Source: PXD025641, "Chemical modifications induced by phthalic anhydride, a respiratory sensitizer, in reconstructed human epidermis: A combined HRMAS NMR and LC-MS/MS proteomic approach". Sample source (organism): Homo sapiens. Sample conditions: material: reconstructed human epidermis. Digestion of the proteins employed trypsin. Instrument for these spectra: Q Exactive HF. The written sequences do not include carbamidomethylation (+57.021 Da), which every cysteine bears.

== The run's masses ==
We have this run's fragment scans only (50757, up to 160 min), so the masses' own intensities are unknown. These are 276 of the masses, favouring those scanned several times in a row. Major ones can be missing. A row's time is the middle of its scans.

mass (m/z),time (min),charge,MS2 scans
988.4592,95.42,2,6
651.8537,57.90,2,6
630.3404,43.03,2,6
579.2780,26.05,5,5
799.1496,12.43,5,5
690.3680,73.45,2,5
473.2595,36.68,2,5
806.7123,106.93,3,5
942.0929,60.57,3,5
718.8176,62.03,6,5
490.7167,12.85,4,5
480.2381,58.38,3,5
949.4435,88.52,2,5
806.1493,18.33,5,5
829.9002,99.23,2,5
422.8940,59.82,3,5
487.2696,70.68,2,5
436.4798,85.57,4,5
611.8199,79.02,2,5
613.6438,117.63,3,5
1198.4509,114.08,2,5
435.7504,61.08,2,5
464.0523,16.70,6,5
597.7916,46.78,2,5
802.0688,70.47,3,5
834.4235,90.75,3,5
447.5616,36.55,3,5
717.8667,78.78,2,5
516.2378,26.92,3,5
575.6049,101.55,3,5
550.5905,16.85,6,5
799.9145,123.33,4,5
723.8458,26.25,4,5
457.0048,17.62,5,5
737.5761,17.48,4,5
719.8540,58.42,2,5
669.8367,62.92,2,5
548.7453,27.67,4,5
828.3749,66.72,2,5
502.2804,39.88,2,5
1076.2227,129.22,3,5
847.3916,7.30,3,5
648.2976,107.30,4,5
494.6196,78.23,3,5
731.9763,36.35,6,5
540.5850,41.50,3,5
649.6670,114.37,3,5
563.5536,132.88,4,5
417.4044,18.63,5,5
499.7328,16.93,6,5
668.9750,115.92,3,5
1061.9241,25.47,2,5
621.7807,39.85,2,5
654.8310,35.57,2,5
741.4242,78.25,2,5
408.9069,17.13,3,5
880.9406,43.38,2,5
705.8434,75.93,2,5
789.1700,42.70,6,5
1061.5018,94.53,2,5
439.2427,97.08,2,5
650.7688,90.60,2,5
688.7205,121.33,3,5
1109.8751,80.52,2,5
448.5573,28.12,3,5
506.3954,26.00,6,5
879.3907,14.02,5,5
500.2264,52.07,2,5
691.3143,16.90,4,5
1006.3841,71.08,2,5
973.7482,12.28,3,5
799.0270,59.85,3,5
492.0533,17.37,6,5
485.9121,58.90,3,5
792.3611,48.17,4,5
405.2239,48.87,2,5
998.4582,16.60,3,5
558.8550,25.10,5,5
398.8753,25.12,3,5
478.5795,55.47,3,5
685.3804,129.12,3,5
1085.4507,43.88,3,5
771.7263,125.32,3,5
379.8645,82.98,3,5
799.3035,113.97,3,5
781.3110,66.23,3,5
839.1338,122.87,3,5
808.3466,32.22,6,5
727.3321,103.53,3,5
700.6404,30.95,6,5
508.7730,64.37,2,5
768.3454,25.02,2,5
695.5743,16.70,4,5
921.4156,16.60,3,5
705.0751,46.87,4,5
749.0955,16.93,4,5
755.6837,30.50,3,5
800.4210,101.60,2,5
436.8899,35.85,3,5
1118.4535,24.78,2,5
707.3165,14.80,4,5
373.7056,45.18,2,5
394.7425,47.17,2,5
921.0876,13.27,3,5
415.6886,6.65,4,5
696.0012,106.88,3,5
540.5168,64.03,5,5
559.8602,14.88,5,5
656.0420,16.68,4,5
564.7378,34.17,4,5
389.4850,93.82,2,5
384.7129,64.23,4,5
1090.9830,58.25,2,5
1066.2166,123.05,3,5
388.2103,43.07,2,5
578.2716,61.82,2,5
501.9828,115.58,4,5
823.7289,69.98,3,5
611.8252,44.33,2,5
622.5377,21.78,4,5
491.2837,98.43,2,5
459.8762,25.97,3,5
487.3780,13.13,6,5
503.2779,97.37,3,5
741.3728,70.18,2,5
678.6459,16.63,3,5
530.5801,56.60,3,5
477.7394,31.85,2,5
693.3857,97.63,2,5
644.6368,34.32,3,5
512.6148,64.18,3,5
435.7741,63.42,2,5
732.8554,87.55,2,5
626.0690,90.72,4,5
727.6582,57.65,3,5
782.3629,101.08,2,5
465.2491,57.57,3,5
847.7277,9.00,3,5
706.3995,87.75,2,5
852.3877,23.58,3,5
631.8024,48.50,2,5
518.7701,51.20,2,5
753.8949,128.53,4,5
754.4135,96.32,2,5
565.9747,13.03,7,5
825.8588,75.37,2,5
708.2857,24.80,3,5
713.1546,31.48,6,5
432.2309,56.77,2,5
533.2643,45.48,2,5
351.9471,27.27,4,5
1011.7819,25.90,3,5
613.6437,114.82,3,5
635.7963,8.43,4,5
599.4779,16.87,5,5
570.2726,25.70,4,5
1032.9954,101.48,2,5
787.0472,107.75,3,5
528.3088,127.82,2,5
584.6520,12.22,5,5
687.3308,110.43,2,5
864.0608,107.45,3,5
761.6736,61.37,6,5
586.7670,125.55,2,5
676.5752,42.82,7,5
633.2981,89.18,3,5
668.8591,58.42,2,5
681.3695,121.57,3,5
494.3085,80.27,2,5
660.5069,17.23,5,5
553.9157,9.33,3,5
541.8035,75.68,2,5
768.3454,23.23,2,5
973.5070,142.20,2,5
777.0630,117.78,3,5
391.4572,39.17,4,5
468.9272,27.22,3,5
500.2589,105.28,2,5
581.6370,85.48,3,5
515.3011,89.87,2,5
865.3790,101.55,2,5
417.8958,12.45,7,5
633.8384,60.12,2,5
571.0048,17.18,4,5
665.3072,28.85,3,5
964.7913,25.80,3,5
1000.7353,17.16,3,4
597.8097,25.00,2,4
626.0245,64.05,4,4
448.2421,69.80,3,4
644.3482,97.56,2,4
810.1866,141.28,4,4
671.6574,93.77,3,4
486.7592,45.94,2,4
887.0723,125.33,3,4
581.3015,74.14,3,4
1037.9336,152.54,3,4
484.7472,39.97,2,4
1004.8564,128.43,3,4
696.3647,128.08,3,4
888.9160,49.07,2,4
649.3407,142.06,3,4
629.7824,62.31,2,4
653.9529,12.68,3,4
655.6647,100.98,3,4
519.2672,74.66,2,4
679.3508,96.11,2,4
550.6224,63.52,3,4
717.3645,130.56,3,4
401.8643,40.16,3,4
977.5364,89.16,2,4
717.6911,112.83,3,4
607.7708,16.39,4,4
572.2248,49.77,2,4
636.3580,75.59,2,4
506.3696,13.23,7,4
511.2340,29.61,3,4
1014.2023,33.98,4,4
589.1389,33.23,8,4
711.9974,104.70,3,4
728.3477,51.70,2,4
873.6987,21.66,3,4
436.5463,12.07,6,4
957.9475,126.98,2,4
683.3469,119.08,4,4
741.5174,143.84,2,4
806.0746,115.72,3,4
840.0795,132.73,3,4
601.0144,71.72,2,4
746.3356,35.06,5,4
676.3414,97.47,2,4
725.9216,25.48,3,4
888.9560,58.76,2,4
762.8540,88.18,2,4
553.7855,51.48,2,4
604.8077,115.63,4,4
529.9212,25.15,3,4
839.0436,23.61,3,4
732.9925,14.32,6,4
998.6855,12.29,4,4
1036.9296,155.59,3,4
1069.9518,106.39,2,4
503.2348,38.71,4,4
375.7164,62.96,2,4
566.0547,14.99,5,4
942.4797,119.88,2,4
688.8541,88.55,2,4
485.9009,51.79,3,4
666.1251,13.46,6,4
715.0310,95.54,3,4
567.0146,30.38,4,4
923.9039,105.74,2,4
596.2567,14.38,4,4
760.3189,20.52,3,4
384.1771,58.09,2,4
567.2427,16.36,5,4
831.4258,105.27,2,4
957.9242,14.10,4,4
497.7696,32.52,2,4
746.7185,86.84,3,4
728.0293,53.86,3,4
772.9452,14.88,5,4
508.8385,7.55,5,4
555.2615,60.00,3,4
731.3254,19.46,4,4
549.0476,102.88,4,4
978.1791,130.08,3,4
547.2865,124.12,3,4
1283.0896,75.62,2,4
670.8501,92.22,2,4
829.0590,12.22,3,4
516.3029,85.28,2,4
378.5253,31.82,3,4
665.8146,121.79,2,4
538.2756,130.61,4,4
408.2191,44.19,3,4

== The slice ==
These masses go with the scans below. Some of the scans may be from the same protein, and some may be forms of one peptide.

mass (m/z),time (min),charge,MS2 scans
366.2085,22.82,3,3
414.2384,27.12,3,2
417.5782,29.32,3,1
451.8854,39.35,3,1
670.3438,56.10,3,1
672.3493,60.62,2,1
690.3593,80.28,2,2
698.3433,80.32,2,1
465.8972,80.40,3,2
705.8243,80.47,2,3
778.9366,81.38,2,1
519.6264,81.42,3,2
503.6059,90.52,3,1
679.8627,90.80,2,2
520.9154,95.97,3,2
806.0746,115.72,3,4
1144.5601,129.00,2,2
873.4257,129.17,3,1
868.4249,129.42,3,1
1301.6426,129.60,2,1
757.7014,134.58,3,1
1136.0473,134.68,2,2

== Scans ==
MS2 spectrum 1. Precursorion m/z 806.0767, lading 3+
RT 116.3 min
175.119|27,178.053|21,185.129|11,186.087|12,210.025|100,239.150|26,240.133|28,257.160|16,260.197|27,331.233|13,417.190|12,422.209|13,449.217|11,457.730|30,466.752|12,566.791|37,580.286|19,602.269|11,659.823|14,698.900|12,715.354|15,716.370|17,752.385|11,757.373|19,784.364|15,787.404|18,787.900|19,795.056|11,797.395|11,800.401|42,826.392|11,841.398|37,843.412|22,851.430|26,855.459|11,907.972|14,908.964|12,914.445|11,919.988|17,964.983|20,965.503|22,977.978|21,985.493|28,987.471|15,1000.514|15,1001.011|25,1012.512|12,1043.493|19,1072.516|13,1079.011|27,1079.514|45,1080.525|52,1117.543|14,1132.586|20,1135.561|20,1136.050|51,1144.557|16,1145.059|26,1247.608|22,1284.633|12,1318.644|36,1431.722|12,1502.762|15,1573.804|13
Fragment assignments: [(185.13, "int. AI"), (186.09, "int. AN"), (239.15, "b2-H2O"), (240.13, "b2-NH3"), (257.16, "b2"), (260.20, "y2"), (331.23, "y3"), (417.19, "b3"), (422.21, "b7++"), (449.22, "b8-NH3++"), (457.73, "b8++"), (466.75, "y8++"), (566.79, "y10++"), (602.27, "b5"), (659.82, "y12++"), (715.35, "b6"), (716.37, "y13++"), (787.40, "y15++"), (787.90, "y15++ 13C"), (800.40, "precursor-NH3+++"), (826.39, "b7-NH3"), (843.41, "b7"), (851.43, "y16++"), (907.97, "y17++"), (914.45, "b8"), (977.98, "b18++"), (985.49, "b9"), (1000.51, "y19++"), (1001.01, "y19++ 13C"), (1043.49, "b19++"), (1079.01, "b20++"), (1079.51, "b20++ 13C"), (1080.53, "y20++"), (1132.59, "y10"), (1135.56, "b21++"), (1136.05, "y21-NH3++"), (1144.56, "y21++"), (1145.06, "y21++ 13C"), (1247.61, "y11"), (1284.63, "b12"), (1318.64, "y12"), (1431.72, "y13"), (1502.76, "y14"), (1573.80, "y15")]
Proposed peptide: KQCANLQAAIADAEQRGEMALK, probability 99%
Protein: Keratin, type II cytoskeletal 6A (KRT6A, P02538) (or a close relative)

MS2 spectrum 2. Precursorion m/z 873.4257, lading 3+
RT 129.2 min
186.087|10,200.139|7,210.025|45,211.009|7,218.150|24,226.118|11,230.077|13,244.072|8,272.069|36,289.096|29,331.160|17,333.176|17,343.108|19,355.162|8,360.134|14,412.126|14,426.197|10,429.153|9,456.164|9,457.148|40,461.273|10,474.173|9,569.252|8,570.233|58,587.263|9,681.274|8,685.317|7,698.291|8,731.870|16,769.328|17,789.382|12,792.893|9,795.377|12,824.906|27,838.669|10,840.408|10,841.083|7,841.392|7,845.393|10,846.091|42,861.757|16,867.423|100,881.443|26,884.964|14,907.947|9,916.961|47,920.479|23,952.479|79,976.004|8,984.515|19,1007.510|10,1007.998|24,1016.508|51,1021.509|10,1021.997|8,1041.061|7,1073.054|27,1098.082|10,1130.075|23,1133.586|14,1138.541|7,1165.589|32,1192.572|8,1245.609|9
Fragment assignments: [(186.09, "int. AN"), (200.14, "y2-H2O"), (218.15, "y2"), (272.07, "b2-NH3"), (289.10, "b2"), (333.18, "y3"), (343.11, "b3-NH3"), (360.13, "b3"), (456.16, "b4-H2O"), (457.15, "b4-NH3"), (461.27, "y4"), (474.17, "b4"), (569.25, "b5-H2O"), (570.23, "b5-NH3"), (587.26, "b5"), (698.29, "b6-NH3"), (731.87, "y13++"), (769.33, "b7-NH3"), (789.38, "y14++"), (824.91, "y15++"), (840.41, "b16-H2O++"), (867.42, "precursor-H2O+++"), (881.44, "y16++"), (884.96, "y17-CH4SO++"), (907.95, "y17-H2O++"), (916.96, "y17++"), (920.48, "y18-CH4SO++"), (952.48, "y18++"), (984.52, "y19-CH4SO++"), (1007.51, "y19-H2O++"), (1008.00, "y19-NH3++"), (1016.51, "y19++"), (1073.05, "y20++"), (1130.08, "y21++"), (1133.59, "y22-CH4SO++"), (1138.54, "b11-H2O"), (1165.59, "y22++"), (1245.61, "y23++")]
Proposed peptide: QCANLQAAIADAEQRGEM[Oxidation]ALKDAK, probability 99%
Protein: Keratin, type II cytoskeletal 6A (KRT6A, P02538) (or a close relative)

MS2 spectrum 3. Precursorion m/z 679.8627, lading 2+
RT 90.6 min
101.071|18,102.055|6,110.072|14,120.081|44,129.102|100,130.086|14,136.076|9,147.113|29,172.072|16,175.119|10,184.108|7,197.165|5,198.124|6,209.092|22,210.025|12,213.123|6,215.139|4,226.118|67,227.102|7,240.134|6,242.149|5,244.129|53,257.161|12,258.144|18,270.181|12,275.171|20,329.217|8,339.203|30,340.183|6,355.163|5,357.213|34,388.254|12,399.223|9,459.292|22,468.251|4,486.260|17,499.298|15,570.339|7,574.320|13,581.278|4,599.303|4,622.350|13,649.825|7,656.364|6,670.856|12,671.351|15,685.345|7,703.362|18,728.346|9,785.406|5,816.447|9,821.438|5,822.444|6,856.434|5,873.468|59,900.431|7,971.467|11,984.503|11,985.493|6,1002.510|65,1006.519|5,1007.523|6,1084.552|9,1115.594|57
Fragment assignments: [(101.07, "imm(Q)"), (102.06, "imm(E)"), (129.10, "y1-H2O"), (130.09, "y1-NH3"), (147.11, "y1"), (226.12, "b2-H2O"), (227.10, "b2-NH3"), (242.15, "int. LQ"), (244.13, "b2"), (257.16, "y2-H2O"), (258.14, "y2-NH3"), (275.17, "y2"), (329.22, "a3"), (339.20, "b3-H2O"), (340.18, "b3-NH3"), (357.21, "b3"), (388.25, "y3"), (459.29, "y4"), (486.26, "b4"), (574.32, "y5"), (622.35, "y11++"), (656.36, "b6"), (670.86, "precursor-H2O++"), (671.35, "precursor-NH3++"), (685.35, "y6-H2O"), (703.36, "y6"), (785.41, "b7"), (816.45, "y7"), (856.43, "y8-NH3"), (873.47, "y8"), (900.43, "b8"), (971.47, "b9"), (984.50, "y9-H2O"), (985.49, "y9-NH3"), (1002.51, "y9"), (1084.55, "b10"), (1115.59, "y10")]
Proposed peptide: N[Deamidated]KLEGLEDALQK, probability 99%
Protein: Keratin, type II cytoskeletal 6A (KRT6A, P02538) (or a close relative)

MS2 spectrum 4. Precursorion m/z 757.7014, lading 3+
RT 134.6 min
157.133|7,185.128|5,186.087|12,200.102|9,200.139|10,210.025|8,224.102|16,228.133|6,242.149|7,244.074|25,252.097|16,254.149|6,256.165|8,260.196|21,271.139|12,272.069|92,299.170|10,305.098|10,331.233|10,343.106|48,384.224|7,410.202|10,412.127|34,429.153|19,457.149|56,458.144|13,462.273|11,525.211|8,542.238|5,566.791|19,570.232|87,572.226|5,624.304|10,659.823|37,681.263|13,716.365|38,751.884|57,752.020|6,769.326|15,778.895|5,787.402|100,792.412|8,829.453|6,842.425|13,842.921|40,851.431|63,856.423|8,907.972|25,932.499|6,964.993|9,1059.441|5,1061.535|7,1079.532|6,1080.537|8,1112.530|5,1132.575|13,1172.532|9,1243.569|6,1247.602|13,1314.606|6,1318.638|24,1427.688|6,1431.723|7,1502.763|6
Against scan 1, the neutral mass is about 145.13 Da lighter. The peaks in common include scan 1's y12++, y13, y13++, y14, y15++, y16++, y17++ and y20++. Moved by the same mass: scan 1's b3 to 272.07 (b2 here), b5 to 457.15 (b4 here), b6 to 570.23 (b5 here), b8 to 769.33 (b7 here).
Fragment assignments: [(157.13, "int. AI-CO"), (185.13, "int. AI"), (186.09, "int. AN"), (200.10, "int. QA"), (200.14, "int. NL-CO"), (228.13, "int. NL"), (242.15, "int. LQ"), (244.07, "a2"), (256.17, "int. AAI"), (260.20, "y2"), (271.14, "int. QAA"), (272.07, "b2"), (299.17, "int. ANL"), (331.23, "y3"), (343.11, "b3"), (384.22, "int. LQAA"), (429.15, "a4"), (457.15, "b4"), (462.27, "y4"), (542.24, "a5"), (566.79, "y10++"), (570.23, "b5"), (624.30, "y11++"), (659.82, "y12++"), (681.26, "b6-NH3"), (716.37, "y13++"), (751.88, "y14++"), (752.02, "precursor-NH3+++"), (769.33, "b7"), (778.90, "y15-NH3++"), (787.40, "y15++"), (842.43, "y16-H2O++"), (842.92, "y16-NH3++"), (851.43, "y16++"), (907.97, "y17++"), (932.50, "y8"), (964.99, "y18++"), (1061.54, "y9"), (1080.54, "y20++"), (1132.58, "y10"), (1247.60, "y11"), (1318.64, "y12"), (1431.72, "y13"), (1502.76, "y14")]
Proposed peptide: [Gln->pyro-Glu]-QCANLQAAIADAEQRGEMALK, probability 99%
Protein: Keratin, type II cytoskeletal 6A (KRT6A, P02538) (or a close relative)

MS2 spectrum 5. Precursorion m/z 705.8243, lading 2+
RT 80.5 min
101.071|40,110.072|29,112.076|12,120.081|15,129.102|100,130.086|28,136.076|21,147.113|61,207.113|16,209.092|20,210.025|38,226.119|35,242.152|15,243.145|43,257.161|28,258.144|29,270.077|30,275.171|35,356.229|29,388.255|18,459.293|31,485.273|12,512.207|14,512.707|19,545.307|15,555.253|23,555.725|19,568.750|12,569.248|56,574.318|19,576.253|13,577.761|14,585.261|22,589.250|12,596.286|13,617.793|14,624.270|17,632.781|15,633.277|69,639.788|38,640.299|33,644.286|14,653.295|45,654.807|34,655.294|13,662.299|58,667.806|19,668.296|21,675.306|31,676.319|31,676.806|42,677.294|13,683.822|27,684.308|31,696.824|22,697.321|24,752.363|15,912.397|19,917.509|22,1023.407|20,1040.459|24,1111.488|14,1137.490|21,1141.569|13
Relative to scan 3, this peptide measures about 51.92 Da heavier. Shared peaks include scan 3's y1, y2, y3, y4 and y5. Shifted by that mass: that scan's b9 to 1023.41.
Fragment assignments: [(101.07, "imm(Q)"), (129.10, "y1-H2O"), (130.09, "y1-NH3"), (147.11, "y1"), (226.12, "b2-NH3"), (243.15, "b2"), (257.16, "y2-H2O"), (258.14, "y2-NH3"), (275.17, "y2"), (356.23, "b3"), (388.26, "y3"), (459.29, "y4"), (485.27, "b4"), (512.21, "b9++"), (568.75, "b10++"), (574.32, "y5"), (632.78, "b11++"), (640.30, "y11-NH3++"), (696.82, "precursor-H2O++"), (697.32, "precursor-NH3++"), (1023.41, "b9")]
Proposed peptide: NKLEGLEDALQK + an iron(III) ion in place of three protons (+52.911 Da) (site open), probability 90%
Protein: Keratin, type II cytoskeletal 6A (KRT6A, P02538) (or a close relative)

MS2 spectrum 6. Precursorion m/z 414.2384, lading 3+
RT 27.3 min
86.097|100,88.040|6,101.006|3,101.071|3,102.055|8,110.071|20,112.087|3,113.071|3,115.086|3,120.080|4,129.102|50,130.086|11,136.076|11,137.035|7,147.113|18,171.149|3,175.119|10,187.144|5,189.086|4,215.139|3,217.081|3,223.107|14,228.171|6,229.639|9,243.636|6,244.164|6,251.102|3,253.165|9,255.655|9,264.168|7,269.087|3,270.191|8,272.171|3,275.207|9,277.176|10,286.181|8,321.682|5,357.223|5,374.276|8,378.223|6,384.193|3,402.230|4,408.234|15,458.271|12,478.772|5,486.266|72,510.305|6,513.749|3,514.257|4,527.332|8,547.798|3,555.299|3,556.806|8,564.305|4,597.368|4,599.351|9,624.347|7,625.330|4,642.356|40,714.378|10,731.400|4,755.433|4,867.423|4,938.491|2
Fragment assignments: [(86.10, "imm(L/I)"), (88.04, "imm(D)"), (102.06, "imm(E)"), (110.07, "imm(H)"), (112.09, "imm(R-NH3)"), (129.10, "y1-H2O"), (130.09, "y1-NH3"), (147.11, "y1"), (189.09, "int. SE-CO"), (217.08, "int. SE"), (228.17, "int. VK"), (243.64, "b4++"), (253.17, "b2-NH3"), (255.66, "y4-NH3++"), (264.17, "y4++"), (269.09, "int. DH[Oxidation]"), (270.19, "b2"), (275.21, "y2"), (321.68, "y5++"), (357.22, "b3"), (374.28, "y3"), (378.22, "y6++"), (408.23, "precursor-H2O+++"), (458.27, "a4"), (486.27, "b4"), (510.31, "y4-NH3"), (527.33, "y4"), (547.80, "b9++"), (555.30, "y9-H2O++"), (564.31, "y9++"), (599.35, "b5"), (624.35, "y5-H2O"), (625.33, "y5-NH3"), (642.36, "y5"), (714.38, "b6"), (755.43, "y6"), (867.42, "b7")]
Proposed peptide: LRSEIDH[Oxidation]VKK, probability 90%
Protein: Keratin, type II cytoskeletal 6A (KRT6A, P02538) (or a close relative)

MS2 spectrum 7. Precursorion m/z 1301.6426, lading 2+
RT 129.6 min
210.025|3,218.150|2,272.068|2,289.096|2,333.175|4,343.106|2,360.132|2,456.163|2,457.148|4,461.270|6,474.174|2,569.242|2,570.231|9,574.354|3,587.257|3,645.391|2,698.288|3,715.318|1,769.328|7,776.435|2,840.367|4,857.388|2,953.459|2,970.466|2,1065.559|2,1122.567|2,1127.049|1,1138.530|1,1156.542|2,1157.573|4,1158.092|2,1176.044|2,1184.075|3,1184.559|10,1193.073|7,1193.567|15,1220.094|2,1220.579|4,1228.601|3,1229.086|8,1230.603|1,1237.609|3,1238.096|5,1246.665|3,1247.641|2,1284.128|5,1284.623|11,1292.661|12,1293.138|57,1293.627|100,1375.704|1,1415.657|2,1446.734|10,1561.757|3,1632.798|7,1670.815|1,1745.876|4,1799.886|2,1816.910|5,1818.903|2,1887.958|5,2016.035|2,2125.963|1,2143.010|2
Relative to scan 2, the neutral mass is about 15.98 Da lighter. The peaks in common include scan 2's b2, b3, b4, b5, y2, y3 and y4. Moved by the same mass, divided by the ion's charge: scan 2's y23++ to 1237.61.
Fragment assignments: [(218.15, "y2"), (272.07, "b2-NH3"), (289.10, "b2"), (333.18, "y3"), (343.11, "b3-NH3"), (360.13, "b3"), (456.16, "b4-H2O"), (457.15, "b4-NH3"), (461.27, "y4"), (474.17, "b4"), (569.24, "b5-H2O"), (570.23, "b5-NH3"), (574.35, "y5"), (587.26, "b5"), (645.39, "y6"), (698.29, "b6-NH3"), (715.32, "b6"), (769.33, "b7-NH3"), (776.44, "y7"), (840.37, "b8-NH3"), (857.39, "b8"), (953.46, "b9-NH3"), (970.47, "b9"), (1127.05, "b21-NH3++"), (1138.53, "b11-H2O"), (1156.54, "b11"), (1184.08, "b22-H2O++"), (1184.56, "b22-NH3++"), (1193.07, "b22++"), (1193.57, "b22++ 13C"), (1228.60, "b23++"), (1229.09, "y23-NH3++"), (1237.61, "y23++"), (1246.67, "y11"), (1293.14, "precursor-NH3++"), (1375.70, "y12"), (1446.73, "y13"), (1561.76, "y14"), (1632.80, "y15"), (1745.88, "y16"), (1799.89, "y17-NH3"), (1816.91, "y17"), (1887.96, "y18"), (2016.04, "y19")]
Proposed peptide: QCANLQAAIADAEQRGEMALKDAK, probability 99%
Protein: Keratin, type II cytoskeletal 6A (KRT6A, P02538) (or a close relative)

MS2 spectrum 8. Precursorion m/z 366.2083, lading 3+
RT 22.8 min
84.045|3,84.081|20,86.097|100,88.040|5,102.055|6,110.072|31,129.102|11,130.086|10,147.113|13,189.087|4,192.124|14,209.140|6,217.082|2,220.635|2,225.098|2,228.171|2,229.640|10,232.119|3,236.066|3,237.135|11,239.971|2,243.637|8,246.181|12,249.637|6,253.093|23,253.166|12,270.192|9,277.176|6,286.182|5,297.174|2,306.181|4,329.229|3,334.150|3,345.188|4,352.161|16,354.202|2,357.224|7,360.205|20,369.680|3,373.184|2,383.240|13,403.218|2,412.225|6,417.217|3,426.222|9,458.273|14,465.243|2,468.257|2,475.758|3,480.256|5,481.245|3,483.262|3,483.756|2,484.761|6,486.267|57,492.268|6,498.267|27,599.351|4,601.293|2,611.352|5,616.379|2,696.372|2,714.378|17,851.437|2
Compared with scan 6, this peptide measures about 144.09 Da lighter. The peaks in common include that scan's b2, b3, b4, b4++, b5, b6 and y1. Moved by the same mass, divided by the ion's charge: that scan's b9++ to 475.76 (b8++ here), y4 to 383.24 (y3 here), y4++ to 192.12 (y3++ here), y5 to 498.27 (y4 here), y5++ to 249.64 (y4++ here).
Fragment assignments: [(84.05, "imm(E-H2O)"), (84.08, "imm(K-NH3)"), (86.10, "imm(L/I)"), (88.04, "imm(D)"), (102.06, "imm(E)"), (110.07, "imm(H)"), (129.10, "y1-H2O"), (130.09, "y1-NH3"), (147.11, "y1"), (189.09, "int. SE-CO"), (192.12, "y3++"), (209.14, "int. HV-CO"), (217.08, "int. SE"), (225.10, "int. DH-CO"), (228.17, "y2-H2O"), (237.14, "int. HV"), (243.64, "b4++"), (246.18, "y2"), (249.64, "y4++"), (253.09, "int. DH"), (253.17, "b2-NH3"), (270.19, "b2"), (297.17, "y5-H2O++"), (306.18, "y5++"), (329.23, "a3"), (352.16, "int. DHV"), (357.22, "b3"), (360.21, "precursor-H2O+++"), (373.18, "int. RSE"), (383.24, "y3"), (417.22, "b7-H2O++"), (426.22, "b7++"), (458.27, "a4"), (465.24, "int. IDHV"), (468.26, "b4-H2O"), (475.76, "b8++"), (480.26, "y4-H2O"), (481.25, "y4-NH3"), (483.26, "y8-H2O++"), (483.76, "y8-NH3++"), (486.27, "b4"), (492.27, "y8++"), (498.27, "y4"), (599.35, "b5"), (611.35, "y5"), (696.37, "b6-H2O"), (714.38, "b6"), (851.44, "b7")]
Proposed peptide: LRSEIDHVK, probability 99%
Protein: Keratin, type II cytoskeletal 6A (KRT6A, P02538) (or a close relative)

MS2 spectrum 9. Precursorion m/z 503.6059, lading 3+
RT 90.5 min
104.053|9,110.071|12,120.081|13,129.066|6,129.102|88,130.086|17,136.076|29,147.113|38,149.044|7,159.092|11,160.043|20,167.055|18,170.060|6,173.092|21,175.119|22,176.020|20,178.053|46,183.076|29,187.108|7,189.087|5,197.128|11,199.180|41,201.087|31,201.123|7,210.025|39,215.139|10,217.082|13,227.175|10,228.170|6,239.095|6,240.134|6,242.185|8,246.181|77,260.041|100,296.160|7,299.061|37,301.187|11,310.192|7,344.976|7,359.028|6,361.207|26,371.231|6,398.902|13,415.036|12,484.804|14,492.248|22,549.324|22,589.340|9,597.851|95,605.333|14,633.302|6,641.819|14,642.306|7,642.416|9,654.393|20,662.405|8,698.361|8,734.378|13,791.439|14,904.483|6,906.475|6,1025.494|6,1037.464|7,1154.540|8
Fragment assignments: [(104.05, "imm(M)"), (129.10, "y1-H2O"), (130.09, "y1-NH3"), (136.08, "imm(Y)"), (147.11, "y1"), (199.18, "a2"), (227.18, "b2"), (228.17, "y2-H2O"), (246.18, "y2"), (361.21, "y3"), (371.23, "int. LKE"), (492.25, "y4"), (605.33, "y5"), (633.30, "y10-NH3++"), (641.82, "y10++"), (698.36, "y11++"), (734.38, "y6"), (904.48, "b7"), (1025.49, "y8"), (1154.54, "y9")]
Proposed peptide: LLKEYQELMN[Deamidated]VK, probability 99%
Protein: Keratin, type II cytoskeletal 6A (KRT6A, P02538) (or a close relative)

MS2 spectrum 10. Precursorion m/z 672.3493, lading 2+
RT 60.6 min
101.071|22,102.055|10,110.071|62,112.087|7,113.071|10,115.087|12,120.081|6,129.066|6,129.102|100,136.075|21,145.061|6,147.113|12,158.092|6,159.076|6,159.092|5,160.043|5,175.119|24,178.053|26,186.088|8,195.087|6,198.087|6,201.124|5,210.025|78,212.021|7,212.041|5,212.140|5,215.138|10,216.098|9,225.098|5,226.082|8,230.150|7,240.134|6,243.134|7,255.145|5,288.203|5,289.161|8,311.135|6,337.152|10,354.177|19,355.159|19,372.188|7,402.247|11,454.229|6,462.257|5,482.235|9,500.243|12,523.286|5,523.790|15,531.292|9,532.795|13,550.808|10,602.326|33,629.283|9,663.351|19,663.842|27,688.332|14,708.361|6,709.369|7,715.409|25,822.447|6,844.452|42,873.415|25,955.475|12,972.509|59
Fragment assignments: [(101.07, "imm(Q)"), (102.06, "imm(E)"), (112.09, "imm(R-NH3)"), (158.09, "y1-NH3"), (175.12, "y1"), (216.10, "a2"), (226.08, "b2-H2O"), (289.16, "y2"), (354.18, "b3-H2O"), (355.16, "b3-NH3"), (372.19, "b3"), (402.25, "y3"), (482.24, "b4-H2O"), (500.24, "b4"), (531.29, "y4"), (550.81, "y9++"), (602.33, "y5"), (629.28, "b5"), (663.35, "precursor-H2O++"), (663.84, "precursor-NH3++"), (715.41, "y6"), (844.45, "y7"), (955.48, "y8-NH3"), (972.51, "y8")]
Proposed peptide: [Formyl]-NTKQEIAEINR, probability 70%; or NTK[Formyl]QEIAEINR, probability 15%
Localization is not certain.
Protein: Keratin, type II cytoskeletal 6A (KRT6A, P02538) (or a close relative)

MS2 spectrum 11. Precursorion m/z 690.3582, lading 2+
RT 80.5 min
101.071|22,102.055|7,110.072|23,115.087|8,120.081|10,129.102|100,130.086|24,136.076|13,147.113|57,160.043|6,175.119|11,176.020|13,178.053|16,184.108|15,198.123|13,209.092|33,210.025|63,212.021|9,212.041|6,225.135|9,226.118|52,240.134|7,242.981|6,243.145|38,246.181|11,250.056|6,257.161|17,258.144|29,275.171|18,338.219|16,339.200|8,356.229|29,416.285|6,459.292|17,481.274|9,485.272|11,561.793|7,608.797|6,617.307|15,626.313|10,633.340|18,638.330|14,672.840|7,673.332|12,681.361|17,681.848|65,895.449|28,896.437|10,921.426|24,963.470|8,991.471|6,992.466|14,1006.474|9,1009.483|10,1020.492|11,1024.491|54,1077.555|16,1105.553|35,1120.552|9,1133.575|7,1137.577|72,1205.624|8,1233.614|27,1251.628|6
Compared with scan 3, the neutral mass is about 20.99 Da heavier. Recurring here: that scan's y1, y2 and y4. Moved by the same mass: that scan's b8 to 921.43, b9 to 992.47, b10 to 1105.55.
Fragment assignments: [(101.07, "imm(Q)"), (102.06, "imm(E)"), (129.10, "y1-H2O"), (130.09, "y1-NH3"), (147.11, "y1"), (225.14, "b2-H2O"), (226.12, "b2-NH3"), (243.15, "b2"), (257.16, "y2-H2O"), (258.14, "y2-NH3"), (275.17, "y2"), (338.22, "b3-H2O"), (339.20, "b3-NH3"), (356.23, "b3"), (459.29, "y4"), (485.27, "b4"), (608.80, "b11-NH3++"), (617.31, "b11++"), (633.34, "y11++"), (681.36, "precursor-H2O++"), (681.85, "precursor-NH3++"), (895.45, "y8"), (921.43, "b8"), (992.47, "b9"), (1006.47, "y9-H2O"), (1024.49, "y9"), (1077.56, "a10"), (1105.55, "b10"), (1120.55, "y10-NH3"), (1137.58, "y10"), (1233.61, "b11")]
Proposed peptide: NKLEGLEDALQK plus a sodium ion in place of a proton (+21.982 Da), site not determined, probability 90%
Protein: Keratin, type II cytoskeletal 6A (KRT6A, P02538) (or a close relative)

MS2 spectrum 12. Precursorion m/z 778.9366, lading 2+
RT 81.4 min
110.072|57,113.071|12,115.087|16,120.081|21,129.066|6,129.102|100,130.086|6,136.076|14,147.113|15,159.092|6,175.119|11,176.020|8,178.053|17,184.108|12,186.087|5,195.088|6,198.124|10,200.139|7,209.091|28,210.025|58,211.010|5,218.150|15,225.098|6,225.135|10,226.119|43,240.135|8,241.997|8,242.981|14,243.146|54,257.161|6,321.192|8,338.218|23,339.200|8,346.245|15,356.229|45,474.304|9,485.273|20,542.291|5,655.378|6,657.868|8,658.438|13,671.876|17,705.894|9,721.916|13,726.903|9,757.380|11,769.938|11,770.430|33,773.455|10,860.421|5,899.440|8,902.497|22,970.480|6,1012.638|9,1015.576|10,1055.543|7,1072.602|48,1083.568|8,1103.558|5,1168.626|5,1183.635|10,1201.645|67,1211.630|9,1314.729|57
Against scan 5, this peptide measures about 146.22 Da heavier. Recurring here: that scan's b2, b3, b4 and y1.
Fragment assignments: [(129.10, "y1-H2O"), (130.09, "y1-NH3"), (147.11, "y1"), (200.14, "y2-H2O"), (218.15, "y2"), (225.14, "b2-H2O"), (226.12, "b2-NH3"), (243.15, "b2"), (257.16, "int. QK"), (338.22, "b3-H2O"), (339.20, "b3-NH3"), (346.25, "y3"), (356.23, "b3"), (474.30, "y4"), (485.27, "b4"), (542.29, "b5"), (655.38, "b6"), (657.87, "y12++"), (721.92, "y13++"), (769.94, "precursor-H2O++"), (770.43, "precursor-NH3++"), (773.46, "y7"), (899.44, "b8"), (902.50, "y8"), (970.48, "b9"), (1015.58, "y9"), (1072.60, "y10"), (1083.57, "b10"), (1183.64, "y11-H2O"), (1201.65, "y11"), (1211.63, "b11"), (1314.73, "y12")]
Proposed peptide: NKLEGLEDALQKAK, probability 99%
Protein: Keratin, type II cytoskeletal 6A (KRT6A, P02538) (or a close relative)

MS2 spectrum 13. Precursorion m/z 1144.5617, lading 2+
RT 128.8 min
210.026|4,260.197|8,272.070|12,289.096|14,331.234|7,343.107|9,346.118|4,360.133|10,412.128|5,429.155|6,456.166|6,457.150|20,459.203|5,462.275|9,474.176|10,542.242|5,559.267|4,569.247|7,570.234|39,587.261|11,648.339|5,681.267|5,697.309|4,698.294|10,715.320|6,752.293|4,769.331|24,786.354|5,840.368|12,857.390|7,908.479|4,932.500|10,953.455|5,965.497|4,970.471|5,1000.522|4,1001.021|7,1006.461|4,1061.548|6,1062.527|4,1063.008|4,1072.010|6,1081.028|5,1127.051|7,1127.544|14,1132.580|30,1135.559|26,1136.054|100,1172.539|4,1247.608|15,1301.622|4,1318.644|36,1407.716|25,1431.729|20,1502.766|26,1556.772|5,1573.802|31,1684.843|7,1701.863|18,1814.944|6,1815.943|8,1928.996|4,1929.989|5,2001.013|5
Compared with scan 4, this peptide measures about 17.03 Da heavier. Recurring here: scan 4's y4, y8, y9, y10, y11, y12, y13 and y14. Shifted by that mass: that scan's b2 to 289.10, b3 to 360.13, b4 to 474.18, b5 to 587.26, b7 to 786.35.
Fragment assignments: [(260.20, "y2"), (272.07, "b2-NH3"), (289.10, "b2"), (331.23, "y3"), (343.11, "b3-NH3"), (346.12, "int. CAN"), (360.13, "b3"), (456.17, "b4-H2O"), (457.15, "b4-NH3"), (459.20, "int. CANL"), (462.28, "y4"), (474.18, "b4"), (559.27, "a5"), (569.25, "b5-H2O"), (570.23, "b5-NH3"), (587.26, "b5"), (648.34, "y6"), (697.31, "b6-H2O"), (698.29, "b6-NH3"), (715.32, "b6"), (769.33, "b7-NH3"), (786.35, "b7"), (840.37, "b8-NH3"), (857.39, "b8"), (932.50, "y8"), (953.46, "b9-NH3"), (970.47, "b9"), (1000.52, "y19++"), (1001.02, "y19++ 13C"), (1006.46, "b19-NH3++"), (1061.55, "y9"), (1072.01, "y20-NH3++"), (1132.58, "y10"), (1135.56, "precursor-H2O++"), (1136.05, "precursor-NH3++"), (1247.61, "y11"), (1301.62, "y12-NH3"), (1318.64, "y12"), (1431.73, "y13"), (1502.77, "y14"), (1556.77, "y15-NH3"), (1573.80, "y15"), (1684.84, "y16-NH3"), (1701.86, "y16"), (1814.94, "y17"), (1815.94, "y17 13C"), (1929.00, "y18"), (1929.99, "y18 13C")]
Proposed peptide: QCANLQAAIADAEQRGEMALK, probability 99%
Protein: Keratin, type II cytoskeletal 6A (KRT6A, P02538) (or a close relative)

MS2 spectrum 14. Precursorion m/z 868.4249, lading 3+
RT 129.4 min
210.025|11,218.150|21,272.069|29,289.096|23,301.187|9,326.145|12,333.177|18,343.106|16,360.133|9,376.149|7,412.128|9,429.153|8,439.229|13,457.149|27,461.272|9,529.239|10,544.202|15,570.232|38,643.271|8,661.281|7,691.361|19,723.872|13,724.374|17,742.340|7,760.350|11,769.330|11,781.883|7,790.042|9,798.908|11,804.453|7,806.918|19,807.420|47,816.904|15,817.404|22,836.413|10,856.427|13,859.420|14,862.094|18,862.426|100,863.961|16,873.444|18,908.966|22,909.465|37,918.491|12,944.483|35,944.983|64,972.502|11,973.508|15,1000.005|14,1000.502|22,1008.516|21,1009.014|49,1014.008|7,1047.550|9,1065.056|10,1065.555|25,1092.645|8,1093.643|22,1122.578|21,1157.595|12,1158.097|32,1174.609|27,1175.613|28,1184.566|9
Compared with scan 7, this peptide measures about 0.98 Da heavier. Recurring here: scan 7's b2, b3, y2, y3 and y4.
Fragment assignments: [(218.15, "y2"), (272.07, "b2-NH3"), (289.10, "b2"), (333.18, "y3"), (343.11, "b3-NH3"), (360.13, "b3"), (457.15, "b4-H2O"), (461.27, "y4"), (570.23, "b5-H2O"), (723.87, "y13++"), (724.37, "y13++ 13C"), (769.33, "b7-H2O"), (816.90, "y15++"), (817.40, "y15++ 13C"), (862.43, "precursor-H2O+++"), (873.44, "y16++"), (908.97, "y17++"), (909.47, "y17++ 13C"), (944.48, "y18++"), (944.98, "y18++ 13C"), (1000.01, "y19-NH3++"), (1000.50, "y19-NH3++ 13C"), (1008.52, "y19++"), (1009.01, "y19++ 13C"), (1065.06, "y20++"), (1158.10, "y22++")]
Proposed peptide: QCAN[Deamidated]LQAAIADAEQRGEMALKDAK, probability 70%; or QCANLQAAIADAEQRGEMALKDAK as its M+1 isotope, probability 15%; or QCANLQ[Deamidated]AAIADAEQRGEMALKDAK, probability 10%
Protein: Keratin, type II cytoskeletal 6A (KRT6A, P02538) (or a close relative)

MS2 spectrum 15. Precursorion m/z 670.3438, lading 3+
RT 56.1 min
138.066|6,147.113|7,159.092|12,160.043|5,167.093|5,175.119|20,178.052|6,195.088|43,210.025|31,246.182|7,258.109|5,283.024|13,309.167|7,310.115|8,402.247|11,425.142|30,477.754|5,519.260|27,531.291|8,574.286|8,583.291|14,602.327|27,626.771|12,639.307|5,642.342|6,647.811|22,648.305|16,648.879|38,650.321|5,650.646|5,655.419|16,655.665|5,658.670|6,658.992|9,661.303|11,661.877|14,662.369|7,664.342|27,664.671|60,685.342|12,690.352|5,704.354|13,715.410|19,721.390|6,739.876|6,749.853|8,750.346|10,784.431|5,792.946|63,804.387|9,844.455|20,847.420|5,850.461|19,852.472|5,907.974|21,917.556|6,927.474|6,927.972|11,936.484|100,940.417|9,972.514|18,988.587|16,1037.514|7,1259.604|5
Fragment assignments: [(167.09, "a2"), (175.12, "y1"), (195.09, "b2"), (258.11, "int. QE"), (310.12, "b3"), (402.25, "y3"), (425.14, "b4"), (477.75, "y8-H2O++"), (519.26, "b9++"), (531.29, "y4"), (574.29, "b10-H2O++"), (583.29, "b10++"), (602.33, "y5"), (647.81, "b11++"), (664.34, "precursor-H2O+++"), (664.67, "precursor-NH3+++"), (704.35, "b12++"), (715.41, "y6"), (739.88, "b13++"), (784.43, "y13-NH3++"), (792.95, "y13++"), (804.39, "b14++"), (844.46, "y7"), (850.46, "y14++"), (907.97, "y15++"), (927.47, "y16-H2O++"), (927.97, "y16-NH3++"), (936.48, "y16++"), (972.51, "y8"), (1037.51, "b9")]
Proposed peptide: HGDDLRNTKQEIAEINR, probability 99%
Protein: Keratin, type II cytoskeletal 6A (KRT6A, P02538) (or a close relative)

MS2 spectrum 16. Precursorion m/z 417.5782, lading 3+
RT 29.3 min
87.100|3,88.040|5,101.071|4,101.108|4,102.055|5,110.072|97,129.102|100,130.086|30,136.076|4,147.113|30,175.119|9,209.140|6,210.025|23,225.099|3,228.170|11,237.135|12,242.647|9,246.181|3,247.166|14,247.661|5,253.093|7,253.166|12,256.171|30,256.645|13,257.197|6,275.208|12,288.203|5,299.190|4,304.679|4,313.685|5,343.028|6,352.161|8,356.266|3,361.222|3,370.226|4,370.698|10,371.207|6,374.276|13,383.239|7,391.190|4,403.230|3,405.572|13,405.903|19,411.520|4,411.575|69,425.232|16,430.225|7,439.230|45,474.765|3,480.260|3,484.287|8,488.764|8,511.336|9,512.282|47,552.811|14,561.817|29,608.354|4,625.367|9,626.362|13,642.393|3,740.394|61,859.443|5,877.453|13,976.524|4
Against scan 6, this peptide measures about 10.02 Da heavier. Shared peaks include that scan's y1, y2 and y3. Moved by the same mass, divided by the ion's charge: scan 6's b7 to 877.45, b9++ to 552.81.
Fragment assignments: [(88.04, "imm(D)"), (101.11, "imm(K)"), (102.06, "imm(E)"), (110.07, "imm(H)"), (129.10, "y1-H2O"), (130.09, "y1-NH3"), (147.11, "y1"), (209.14, "int. HV-CO"), (225.10, "int. DH-CO"), (228.17, "int. VK"), (237.14, "int. HV"), (247.66, "y4-NH3++"), (253.09, "int. DH"), (256.17, "y4++"), (256.65, "b4++"), (257.20, "y2-H2O"), (275.21, "y2"), (313.69, "y5++"), (352.16, "int. DHV"), (356.27, "y3-H2O"), (361.22, "y6-H2O++"), (370.23, "y6++"), (370.70, "b6++"), (374.28, "y3"), (383.24, "b3"), (411.58, "precursor-H2O+++"), (430.23, "b7-H2O++"), (439.23, "b7++"), (480.26, "int. DHVK"), (484.29, "a4"), (488.76, "b8++"), (511.34, "y4"), (512.28, "b4"), (552.81, "b9++"), (608.35, "y5-H2O"), (625.37, "b5"), (626.36, "y5"), (740.39, "b6"), (859.44, "b7-H2O"), (877.45, "b7"), (976.52, "b8")]
Proposed peptide: [Delta:H(2)C(2)]-LRSEIDHVKK, probability 80%
Protein: Keratin, type II cytoskeletal 6A (KRT6A, P02538) (or a close relative), if the peptide is right

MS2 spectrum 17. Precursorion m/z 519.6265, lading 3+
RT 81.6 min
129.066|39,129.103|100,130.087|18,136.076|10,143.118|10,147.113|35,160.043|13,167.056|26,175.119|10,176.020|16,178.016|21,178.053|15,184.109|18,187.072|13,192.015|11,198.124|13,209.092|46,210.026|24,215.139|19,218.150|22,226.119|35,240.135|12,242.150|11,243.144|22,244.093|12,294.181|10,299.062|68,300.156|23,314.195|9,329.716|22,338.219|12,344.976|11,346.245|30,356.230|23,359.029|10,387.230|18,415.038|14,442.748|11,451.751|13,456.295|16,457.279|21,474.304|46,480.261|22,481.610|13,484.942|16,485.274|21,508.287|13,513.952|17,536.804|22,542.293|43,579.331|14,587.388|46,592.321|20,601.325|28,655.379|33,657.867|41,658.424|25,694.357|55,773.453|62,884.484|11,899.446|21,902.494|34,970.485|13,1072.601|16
The same neutral mass as scan 12, in a different charge state and at about the same time. Recurring here: scan 12's y1, y2, y3, y4, y7, y8, y10 and y12++.
Fragment assignments: [(129.10, "y1-H2O"), (130.09, "y1-NH3"), (147.11, "y1"), (187.07, "int. EG"), (218.15, "y2"), (226.12, "b2-NH3"), (242.15, "int. LQ"), (243.14, "b2"), (300.16, "int. LEG"), (329.72, "y6++"), (338.22, "b3-H2O"), (346.25, "y3"), (356.23, "b3"), (387.23, "y7++"), (442.75, "y8-H2O++"), (451.75, "y8++"), (456.30, "y4-H2O"), (457.28, "y4-NH3"), (474.30, "y4"), (481.61, "y13+++"), (485.27, "b4"), (513.95, "precursor-NH3+++"), (536.80, "y10++"), (542.29, "b5"), (587.39, "y5"), (592.32, "y11-H2O++"), (601.33, "y11++"), (655.38, "b6"), (657.87, "y12++"), (658.42, "y6"), (773.45, "y7"), (884.48, "y8-H2O"), (899.45, "b8"), (902.49, "y8"), (970.49, "b9"), (1072.60, "y10")]
Proposed peptide: NKLEGLEDALQKAK, probability 99%
Protein: Keratin, type II cytoskeletal 6A (KRT6A, P02538) (or a close relative)

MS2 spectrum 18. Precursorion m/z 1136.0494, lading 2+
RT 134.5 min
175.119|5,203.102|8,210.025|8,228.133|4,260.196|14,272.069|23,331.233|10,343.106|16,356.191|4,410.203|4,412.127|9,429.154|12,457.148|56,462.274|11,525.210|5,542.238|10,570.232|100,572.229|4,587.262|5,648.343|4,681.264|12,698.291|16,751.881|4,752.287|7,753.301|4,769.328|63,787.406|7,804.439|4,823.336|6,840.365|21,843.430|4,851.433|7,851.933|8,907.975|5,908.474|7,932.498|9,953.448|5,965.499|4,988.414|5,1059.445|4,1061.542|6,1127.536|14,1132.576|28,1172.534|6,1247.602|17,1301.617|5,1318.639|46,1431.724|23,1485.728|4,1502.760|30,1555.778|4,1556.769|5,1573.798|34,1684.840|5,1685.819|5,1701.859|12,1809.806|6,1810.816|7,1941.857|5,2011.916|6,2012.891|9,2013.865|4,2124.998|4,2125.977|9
Same neutral mass as scan 4, at another charge and at about the same time. Recurring here: that scan's y11, y12, y13, y14, y14++, y15++, y16++ and y17++.
Fragment assignments: [(228.13, "int. NL"), (260.20, "y2"), (272.07, "b2"), (331.23, "y3"), (343.11, "b3"), (356.19, "int. NLQ"), (429.15, "a4"), (457.15, "b4"), (462.27, "y4"), (542.24, "a5"), (570.23, "b5"), (648.34, "y6"), (681.26, "b6-NH3"), (698.29, "b6"), (751.88, "y14++"), (769.33, "b7"), (787.41, "y15++"), (804.44, "y7"), (823.34, "b8-NH3"), (840.37, "b8"), (851.43, "y16++"), (851.93, "y16++ 13C"), (907.98, "y17++"), (908.47, "y17++ 13C"), (932.50, "y8"), (953.45, "b9"), (1061.54, "y9"), (1127.54, "precursor-NH3++"), (1132.58, "y10"), (1247.60, "y11"), (1301.62, "y12-NH3"), (1318.64, "y12"), (1431.72, "y13"), (1485.73, "y14-NH3"), (1502.76, "y14"), (1555.78, "y15-H2O"), (1556.77, "y15-NH3"), (1573.80, "y15"), (1684.84, "y16-NH3"), (1701.86, "y16"), (1809.81, "b17"), (1810.82, "b17 13C")]
Proposed peptide: [Gln->pyro-Glu]-QCANLQAAIADAEQRGEMALK, probability 99%
Protein: Keratin, type II cytoskeletal 6A (KRT6A, P02538) (or a close relative)

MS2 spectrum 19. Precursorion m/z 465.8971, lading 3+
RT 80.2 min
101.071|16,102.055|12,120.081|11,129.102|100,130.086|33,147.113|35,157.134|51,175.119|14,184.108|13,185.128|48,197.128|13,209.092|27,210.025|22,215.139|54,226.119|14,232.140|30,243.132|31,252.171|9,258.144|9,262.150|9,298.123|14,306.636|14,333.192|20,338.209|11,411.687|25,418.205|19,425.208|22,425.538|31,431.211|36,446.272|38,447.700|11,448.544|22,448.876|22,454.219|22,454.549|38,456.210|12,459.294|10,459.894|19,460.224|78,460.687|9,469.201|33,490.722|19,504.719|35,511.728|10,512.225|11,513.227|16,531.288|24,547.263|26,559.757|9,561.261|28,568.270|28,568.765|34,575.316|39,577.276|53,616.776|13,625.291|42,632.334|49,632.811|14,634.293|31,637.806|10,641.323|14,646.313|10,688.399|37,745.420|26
Relative to scan 5, the neutral mass is about 14.96 Da lighter. Recurring here: that scan's y1 and y4. Shifted by that mass, divided by the ion's charge: scan 5's b9++ to 504.72, b10++ to 561.26, b11++ to 625.29.
Fragment assignments: [(101.07, "imm(Q)"), (102.06, "imm(E)"), (129.10, "y1-H2O"), (130.09, "y1-NH3"), (147.11, "y1"), (226.12, "b2-NH3"), (258.14, "y2-NH3"), (298.12, "y5-NH3++"), (306.64, "y5++"), (447.70, "y8-NH3++"), (456.21, "y8++"), (459.29, "y4"), (459.89, "precursor-H2O+++"), (460.22, "precursor-NH3+++"), (460.69, "b8-NH3++"), (469.20, "b8++"), (504.72, "b9++"), (511.73, "y9-H2O++"), (512.23, "y9-H2O++ 13C"), (561.26, "b10++"), (568.27, "y10-H2O++"), (568.77, "y10-NH3++"), (577.28, "y10++"), (616.78, "b11-NH3++"), (625.29, "b11++"), (632.81, "y11-NH3++"), (641.32, "y11++")]
Proposed peptide: NKLEGLEDALQK + a calcium ion in place of two protons (+37.947 Da) (site open), probability 90%
Protein: Keratin, type II cytoskeletal 6A (KRT6A, P02538) (or a close relative)

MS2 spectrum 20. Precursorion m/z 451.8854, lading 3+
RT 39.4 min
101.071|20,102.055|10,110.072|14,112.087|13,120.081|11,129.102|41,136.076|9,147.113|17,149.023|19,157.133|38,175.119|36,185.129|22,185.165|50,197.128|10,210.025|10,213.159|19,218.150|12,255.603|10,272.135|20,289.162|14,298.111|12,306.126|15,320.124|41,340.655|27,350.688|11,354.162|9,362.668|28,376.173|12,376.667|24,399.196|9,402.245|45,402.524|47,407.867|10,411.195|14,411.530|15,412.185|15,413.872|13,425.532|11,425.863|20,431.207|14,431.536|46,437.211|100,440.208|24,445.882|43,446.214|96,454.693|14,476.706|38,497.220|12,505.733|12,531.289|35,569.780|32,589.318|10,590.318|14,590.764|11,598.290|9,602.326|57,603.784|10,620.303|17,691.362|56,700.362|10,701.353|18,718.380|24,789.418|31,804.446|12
Compared with scan 15, the neutral mass is about 655.38 Da lighter. Shared peaks include scan 15's y1, y3, y4 and y5. Shifted by that mass, divided by the ion's charge: that scan's b11++ to 320.12 (b5++ here), b12++ to 376.67 (b6++ here), b13++ to 412.19 (b7++ here), b14++ to 476.71 (b8++ here).
Fragment assignments: [(101.07, "imm(Q)"), (102.06, "imm(E)"), (112.09, "imm(R-NH3)"), (175.12, "y1"), (272.14, "y2-NH3"), (289.16, "y2"), (320.12, "b5++"), (376.67, "b6++"), (402.25, "y3"), (412.19, "b7++"), (413.87, "y10+++"), (445.88, "precursor-H2O+++"), (446.21, "precursor-NH3+++"), (476.71, "b8++"), (497.22, "y8-NH3++"), (505.73, "y8++"), (531.29, "y4"), (569.78, "y9++"), (602.33, "y5"), (620.30, "y10++")]
Proposed peptide: NTKQEIAEINR + a calcium ion in place of two protons (+37.947 Da) (site open), probability 90%
Protein: Keratin, type II cytoskeletal 6A (KRT6A, P02538) (or a close relative)

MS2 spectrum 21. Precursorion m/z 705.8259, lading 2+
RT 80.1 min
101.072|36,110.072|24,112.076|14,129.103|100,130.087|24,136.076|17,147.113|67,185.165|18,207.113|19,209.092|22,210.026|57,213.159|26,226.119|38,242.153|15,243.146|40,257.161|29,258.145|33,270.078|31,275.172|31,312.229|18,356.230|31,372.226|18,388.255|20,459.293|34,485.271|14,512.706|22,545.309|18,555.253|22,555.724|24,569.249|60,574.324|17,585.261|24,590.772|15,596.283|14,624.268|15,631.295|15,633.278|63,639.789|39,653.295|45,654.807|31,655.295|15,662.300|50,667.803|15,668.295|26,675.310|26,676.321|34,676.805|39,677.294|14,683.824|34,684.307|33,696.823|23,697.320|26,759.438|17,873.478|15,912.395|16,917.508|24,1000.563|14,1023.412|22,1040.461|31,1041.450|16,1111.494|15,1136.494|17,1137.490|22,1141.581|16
Same precursor as scan 5 and at about the same time. A modification may sit on another residue here, which would move the fragments between the two sites. Recurring here: scan 5's b2, b3, b9, y1, y2, y3, y4 and y5.
Fragment assignments: [(101.07, "imm(Q)"), (129.10, "y1-H2O"), (130.09, "y1-NH3"), (147.11, "y1"), (226.12, "b2-NH3"), (243.15, "b2"), (257.16, "y2-H2O"), (258.15, "y2-NH3"), (275.17, "y2"), (356.23, "b3"), (388.26, "y3"), (459.29, "y4"), (574.32, "y5"), (624.27, "b11-NH3++"), (696.82, "precursor-H2O++"), (697.32, "precursor-NH3++"), (873.48, "y8"), (1023.41, "b9"), (1136.49, "b10"), (1137.49, "b10 13C")]
Proposed peptide: NKLEGLEDALQK + an iron(III) ion in place of three protons (+52.911 Da) (site open), probability 90%
Protein: Keratin, type II cytoskeletal 6A (KRT6A, P02538) (or a close relative)

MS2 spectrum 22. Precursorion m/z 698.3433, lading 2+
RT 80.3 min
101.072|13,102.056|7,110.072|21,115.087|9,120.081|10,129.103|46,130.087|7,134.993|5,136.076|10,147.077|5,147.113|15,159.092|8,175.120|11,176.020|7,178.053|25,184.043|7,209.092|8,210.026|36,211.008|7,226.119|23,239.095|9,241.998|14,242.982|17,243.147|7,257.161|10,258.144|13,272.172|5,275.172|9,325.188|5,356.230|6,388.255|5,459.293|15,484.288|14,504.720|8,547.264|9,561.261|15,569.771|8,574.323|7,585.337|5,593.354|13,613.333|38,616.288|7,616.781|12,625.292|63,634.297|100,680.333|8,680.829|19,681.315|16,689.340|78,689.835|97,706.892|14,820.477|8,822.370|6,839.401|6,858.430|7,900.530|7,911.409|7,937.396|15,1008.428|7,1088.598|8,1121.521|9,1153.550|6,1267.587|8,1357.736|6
The same neutral mass as scan 19, in a different charge state and at about the same time. A modification may sit on another residue here, which would move the fragments between the two sites. Shared peaks include scan 19's b9++, b10++, b11++, y1 and y4.
Fragment assignments: [(101.07, "imm(Q)"), (102.06, "imm(E)"), (129.10, "y1-H2O"), (130.09, "y1-NH3"), (147.11, "y1"), (226.12, "b2-NH3"), (243.15, "b2"), (257.16, "y2-H2O"), (258.14, "y2-NH3"), (275.17, "y2"), (356.23, "b3"), (388.26, "y3"), (459.29, "y4"), (504.72, "b9++"), (561.26, "b10++"), (574.32, "y5"), (616.29, "b11-H2O++"), (616.78, "b11-NH3++"), (625.29, "b11++"), (689.34, "precursor-H2O++"), (689.84, "precursor-NH3++"), (822.37, "b7"), (911.41, "y8"), (937.40, "b8"), (1008.43, "b9"), (1121.52, "b10"), (1153.55, "y10")]
Proposed peptide: NKLEGLEDALQK with a calcium ion in place of two protons (+37.947 Da) (unlocalised), probability 85%
Protein: Keratin, type II cytoskeletal 6A (KRT6A, P02538) (or a close relative)

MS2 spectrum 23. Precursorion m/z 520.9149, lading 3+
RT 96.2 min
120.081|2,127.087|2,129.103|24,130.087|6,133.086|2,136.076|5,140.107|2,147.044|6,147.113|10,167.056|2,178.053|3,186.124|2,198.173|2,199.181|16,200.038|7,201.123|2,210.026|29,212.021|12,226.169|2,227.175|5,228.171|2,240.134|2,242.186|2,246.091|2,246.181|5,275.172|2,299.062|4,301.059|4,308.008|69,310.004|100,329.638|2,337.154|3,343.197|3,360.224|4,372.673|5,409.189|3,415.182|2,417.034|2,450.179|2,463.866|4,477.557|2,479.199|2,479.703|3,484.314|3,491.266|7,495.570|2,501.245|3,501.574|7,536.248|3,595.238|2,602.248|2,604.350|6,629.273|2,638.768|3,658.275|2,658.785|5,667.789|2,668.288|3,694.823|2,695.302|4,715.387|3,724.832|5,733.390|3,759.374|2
Relative to scan 9, this peptide measures about 51.93 Da heavier. Shared peaks include scan 9's b2, y1 and y2. Moved by the same mass, divided by the ion's charge: that scan's y10++ to 667.79.
Fragment assignments: [(129.10, "y1-H2O"), (130.09, "y1-NH3"), (136.08, "imm(Y)"), (147.11, "y1"), (199.18, "a2"), (227.18, "b2"), (228.17, "y2-H2O"), (246.18, "y2"), (343.20, "y3-NH3"), (360.22, "y3"), (479.20, "b7++"), (491.27, "y4"), (604.35, "y5"), (658.79, "y10-H2O++"), (667.79, "y10++"), (715.39, "y6-H2O"), (733.39, "y6")]
Proposed peptide: LLKEYQELMNVK with an iron(III) ion in place of three protons (+52.911 Da) (unlocalised), probability 90%
Protein: Keratin, type II cytoskeletal 6A (KRT6A, P02538) (or a close relative)

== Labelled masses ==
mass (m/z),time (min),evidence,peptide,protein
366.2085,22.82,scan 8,LRSEIDHVK,KRT6A (or a close relative)
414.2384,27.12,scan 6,LRSEIDH[Oxidation]VKK,KRT6A (or a close relative)
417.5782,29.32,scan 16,[Delta:H(2)C(2)]-LRSEIDHVKK (uncertain),"KRT6A (or a close relative), if the peptide is right"
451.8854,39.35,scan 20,NTKQEIAEINR with a calcium ion in place of two protons (+37.947 Da); the site is not settled,KRT6A (or a close relative)
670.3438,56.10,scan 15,HGDDLRNTKQEIAEINR,KRT6A (or a close relative)
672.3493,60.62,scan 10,[Formyl]-NTKQEIAEINR (site uncertain),KRT6A (or a close relative)
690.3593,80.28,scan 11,"NKLEGLEDALQK and a sodium ion in place of a proton (+21.982 Da), position not fixed by the fragments",KRT6A (or a close relative)
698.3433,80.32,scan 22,NKLEGLEDALQK with a calcium ion in place of two protons (+37.947 Da) (unlocalised),KRT6A (or a close relative)
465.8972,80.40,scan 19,NKLEGLEDALQK with a calcium ion in place of two protons (+37.947 Da); the site is not settled,KRT6A (or a close relative)
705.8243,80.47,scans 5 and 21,NKLEGLEDALQK with an iron(III) ion in place of three protons (+52.911 Da); the site is not settled,KRT6A (or a close relative)
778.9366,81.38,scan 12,NKLEGLEDALQKAK,KRT6A (or a close relative)
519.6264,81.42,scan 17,NKLEGLEDALQKAK,KRT6A (or a close relative)
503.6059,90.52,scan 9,LLKEYQELMN[Deamidated]VK,KRT6A (or a close relative)
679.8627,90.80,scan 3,N[Deamidated]KLEGLEDALQK,KRT6A (or a close relative)
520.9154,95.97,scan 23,"LLKEYQELMNVK plus an iron(III) ion in place of three protons (+52.911 Da), site not determined",KRT6A (or a close relative)
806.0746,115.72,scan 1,KQCANLQAAIADAEQRGEMALK,KRT6A (or a close relative)
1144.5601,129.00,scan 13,QCANLQAAIADAEQRGEMALK,KRT6A (or a close relative)
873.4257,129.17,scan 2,QCANLQAAIADAEQRGEM[Oxidation]ALKDAK,KRT6A (or a close relative)
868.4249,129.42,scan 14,QCAN[Deamidated]LQAAIADAEQRGEMALKDAK (modification uncertain),KRT6A (or a close relative)
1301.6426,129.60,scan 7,QCANLQAAIADAEQRGEMALKDAK,KRT6A (or a close relative)
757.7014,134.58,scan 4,[Gln->pyro-Glu]-QCANLQAAIADAEQRGEMALK,KRT6A (or a close relative)
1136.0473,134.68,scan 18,[Gln->pyro-Glu]-QCANLQAAIADAEQRGEMALK,KRT6A (or a close relative)

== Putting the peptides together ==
- Scans 1, 2, 3, 4, 5, 6, 7, 8, 9, 10, 11, 12, 13, 14, 15, 17, 18, 19, 20, 21, 22 and 23: 10 peptides of Keratin, type II cytoskeletal 6A (KRT6A, P02538). These scans cover residues 370-386, 391-438 and 444-455 of its 564 residues. Each could also come from a close relative. Scan 16 may belong here too.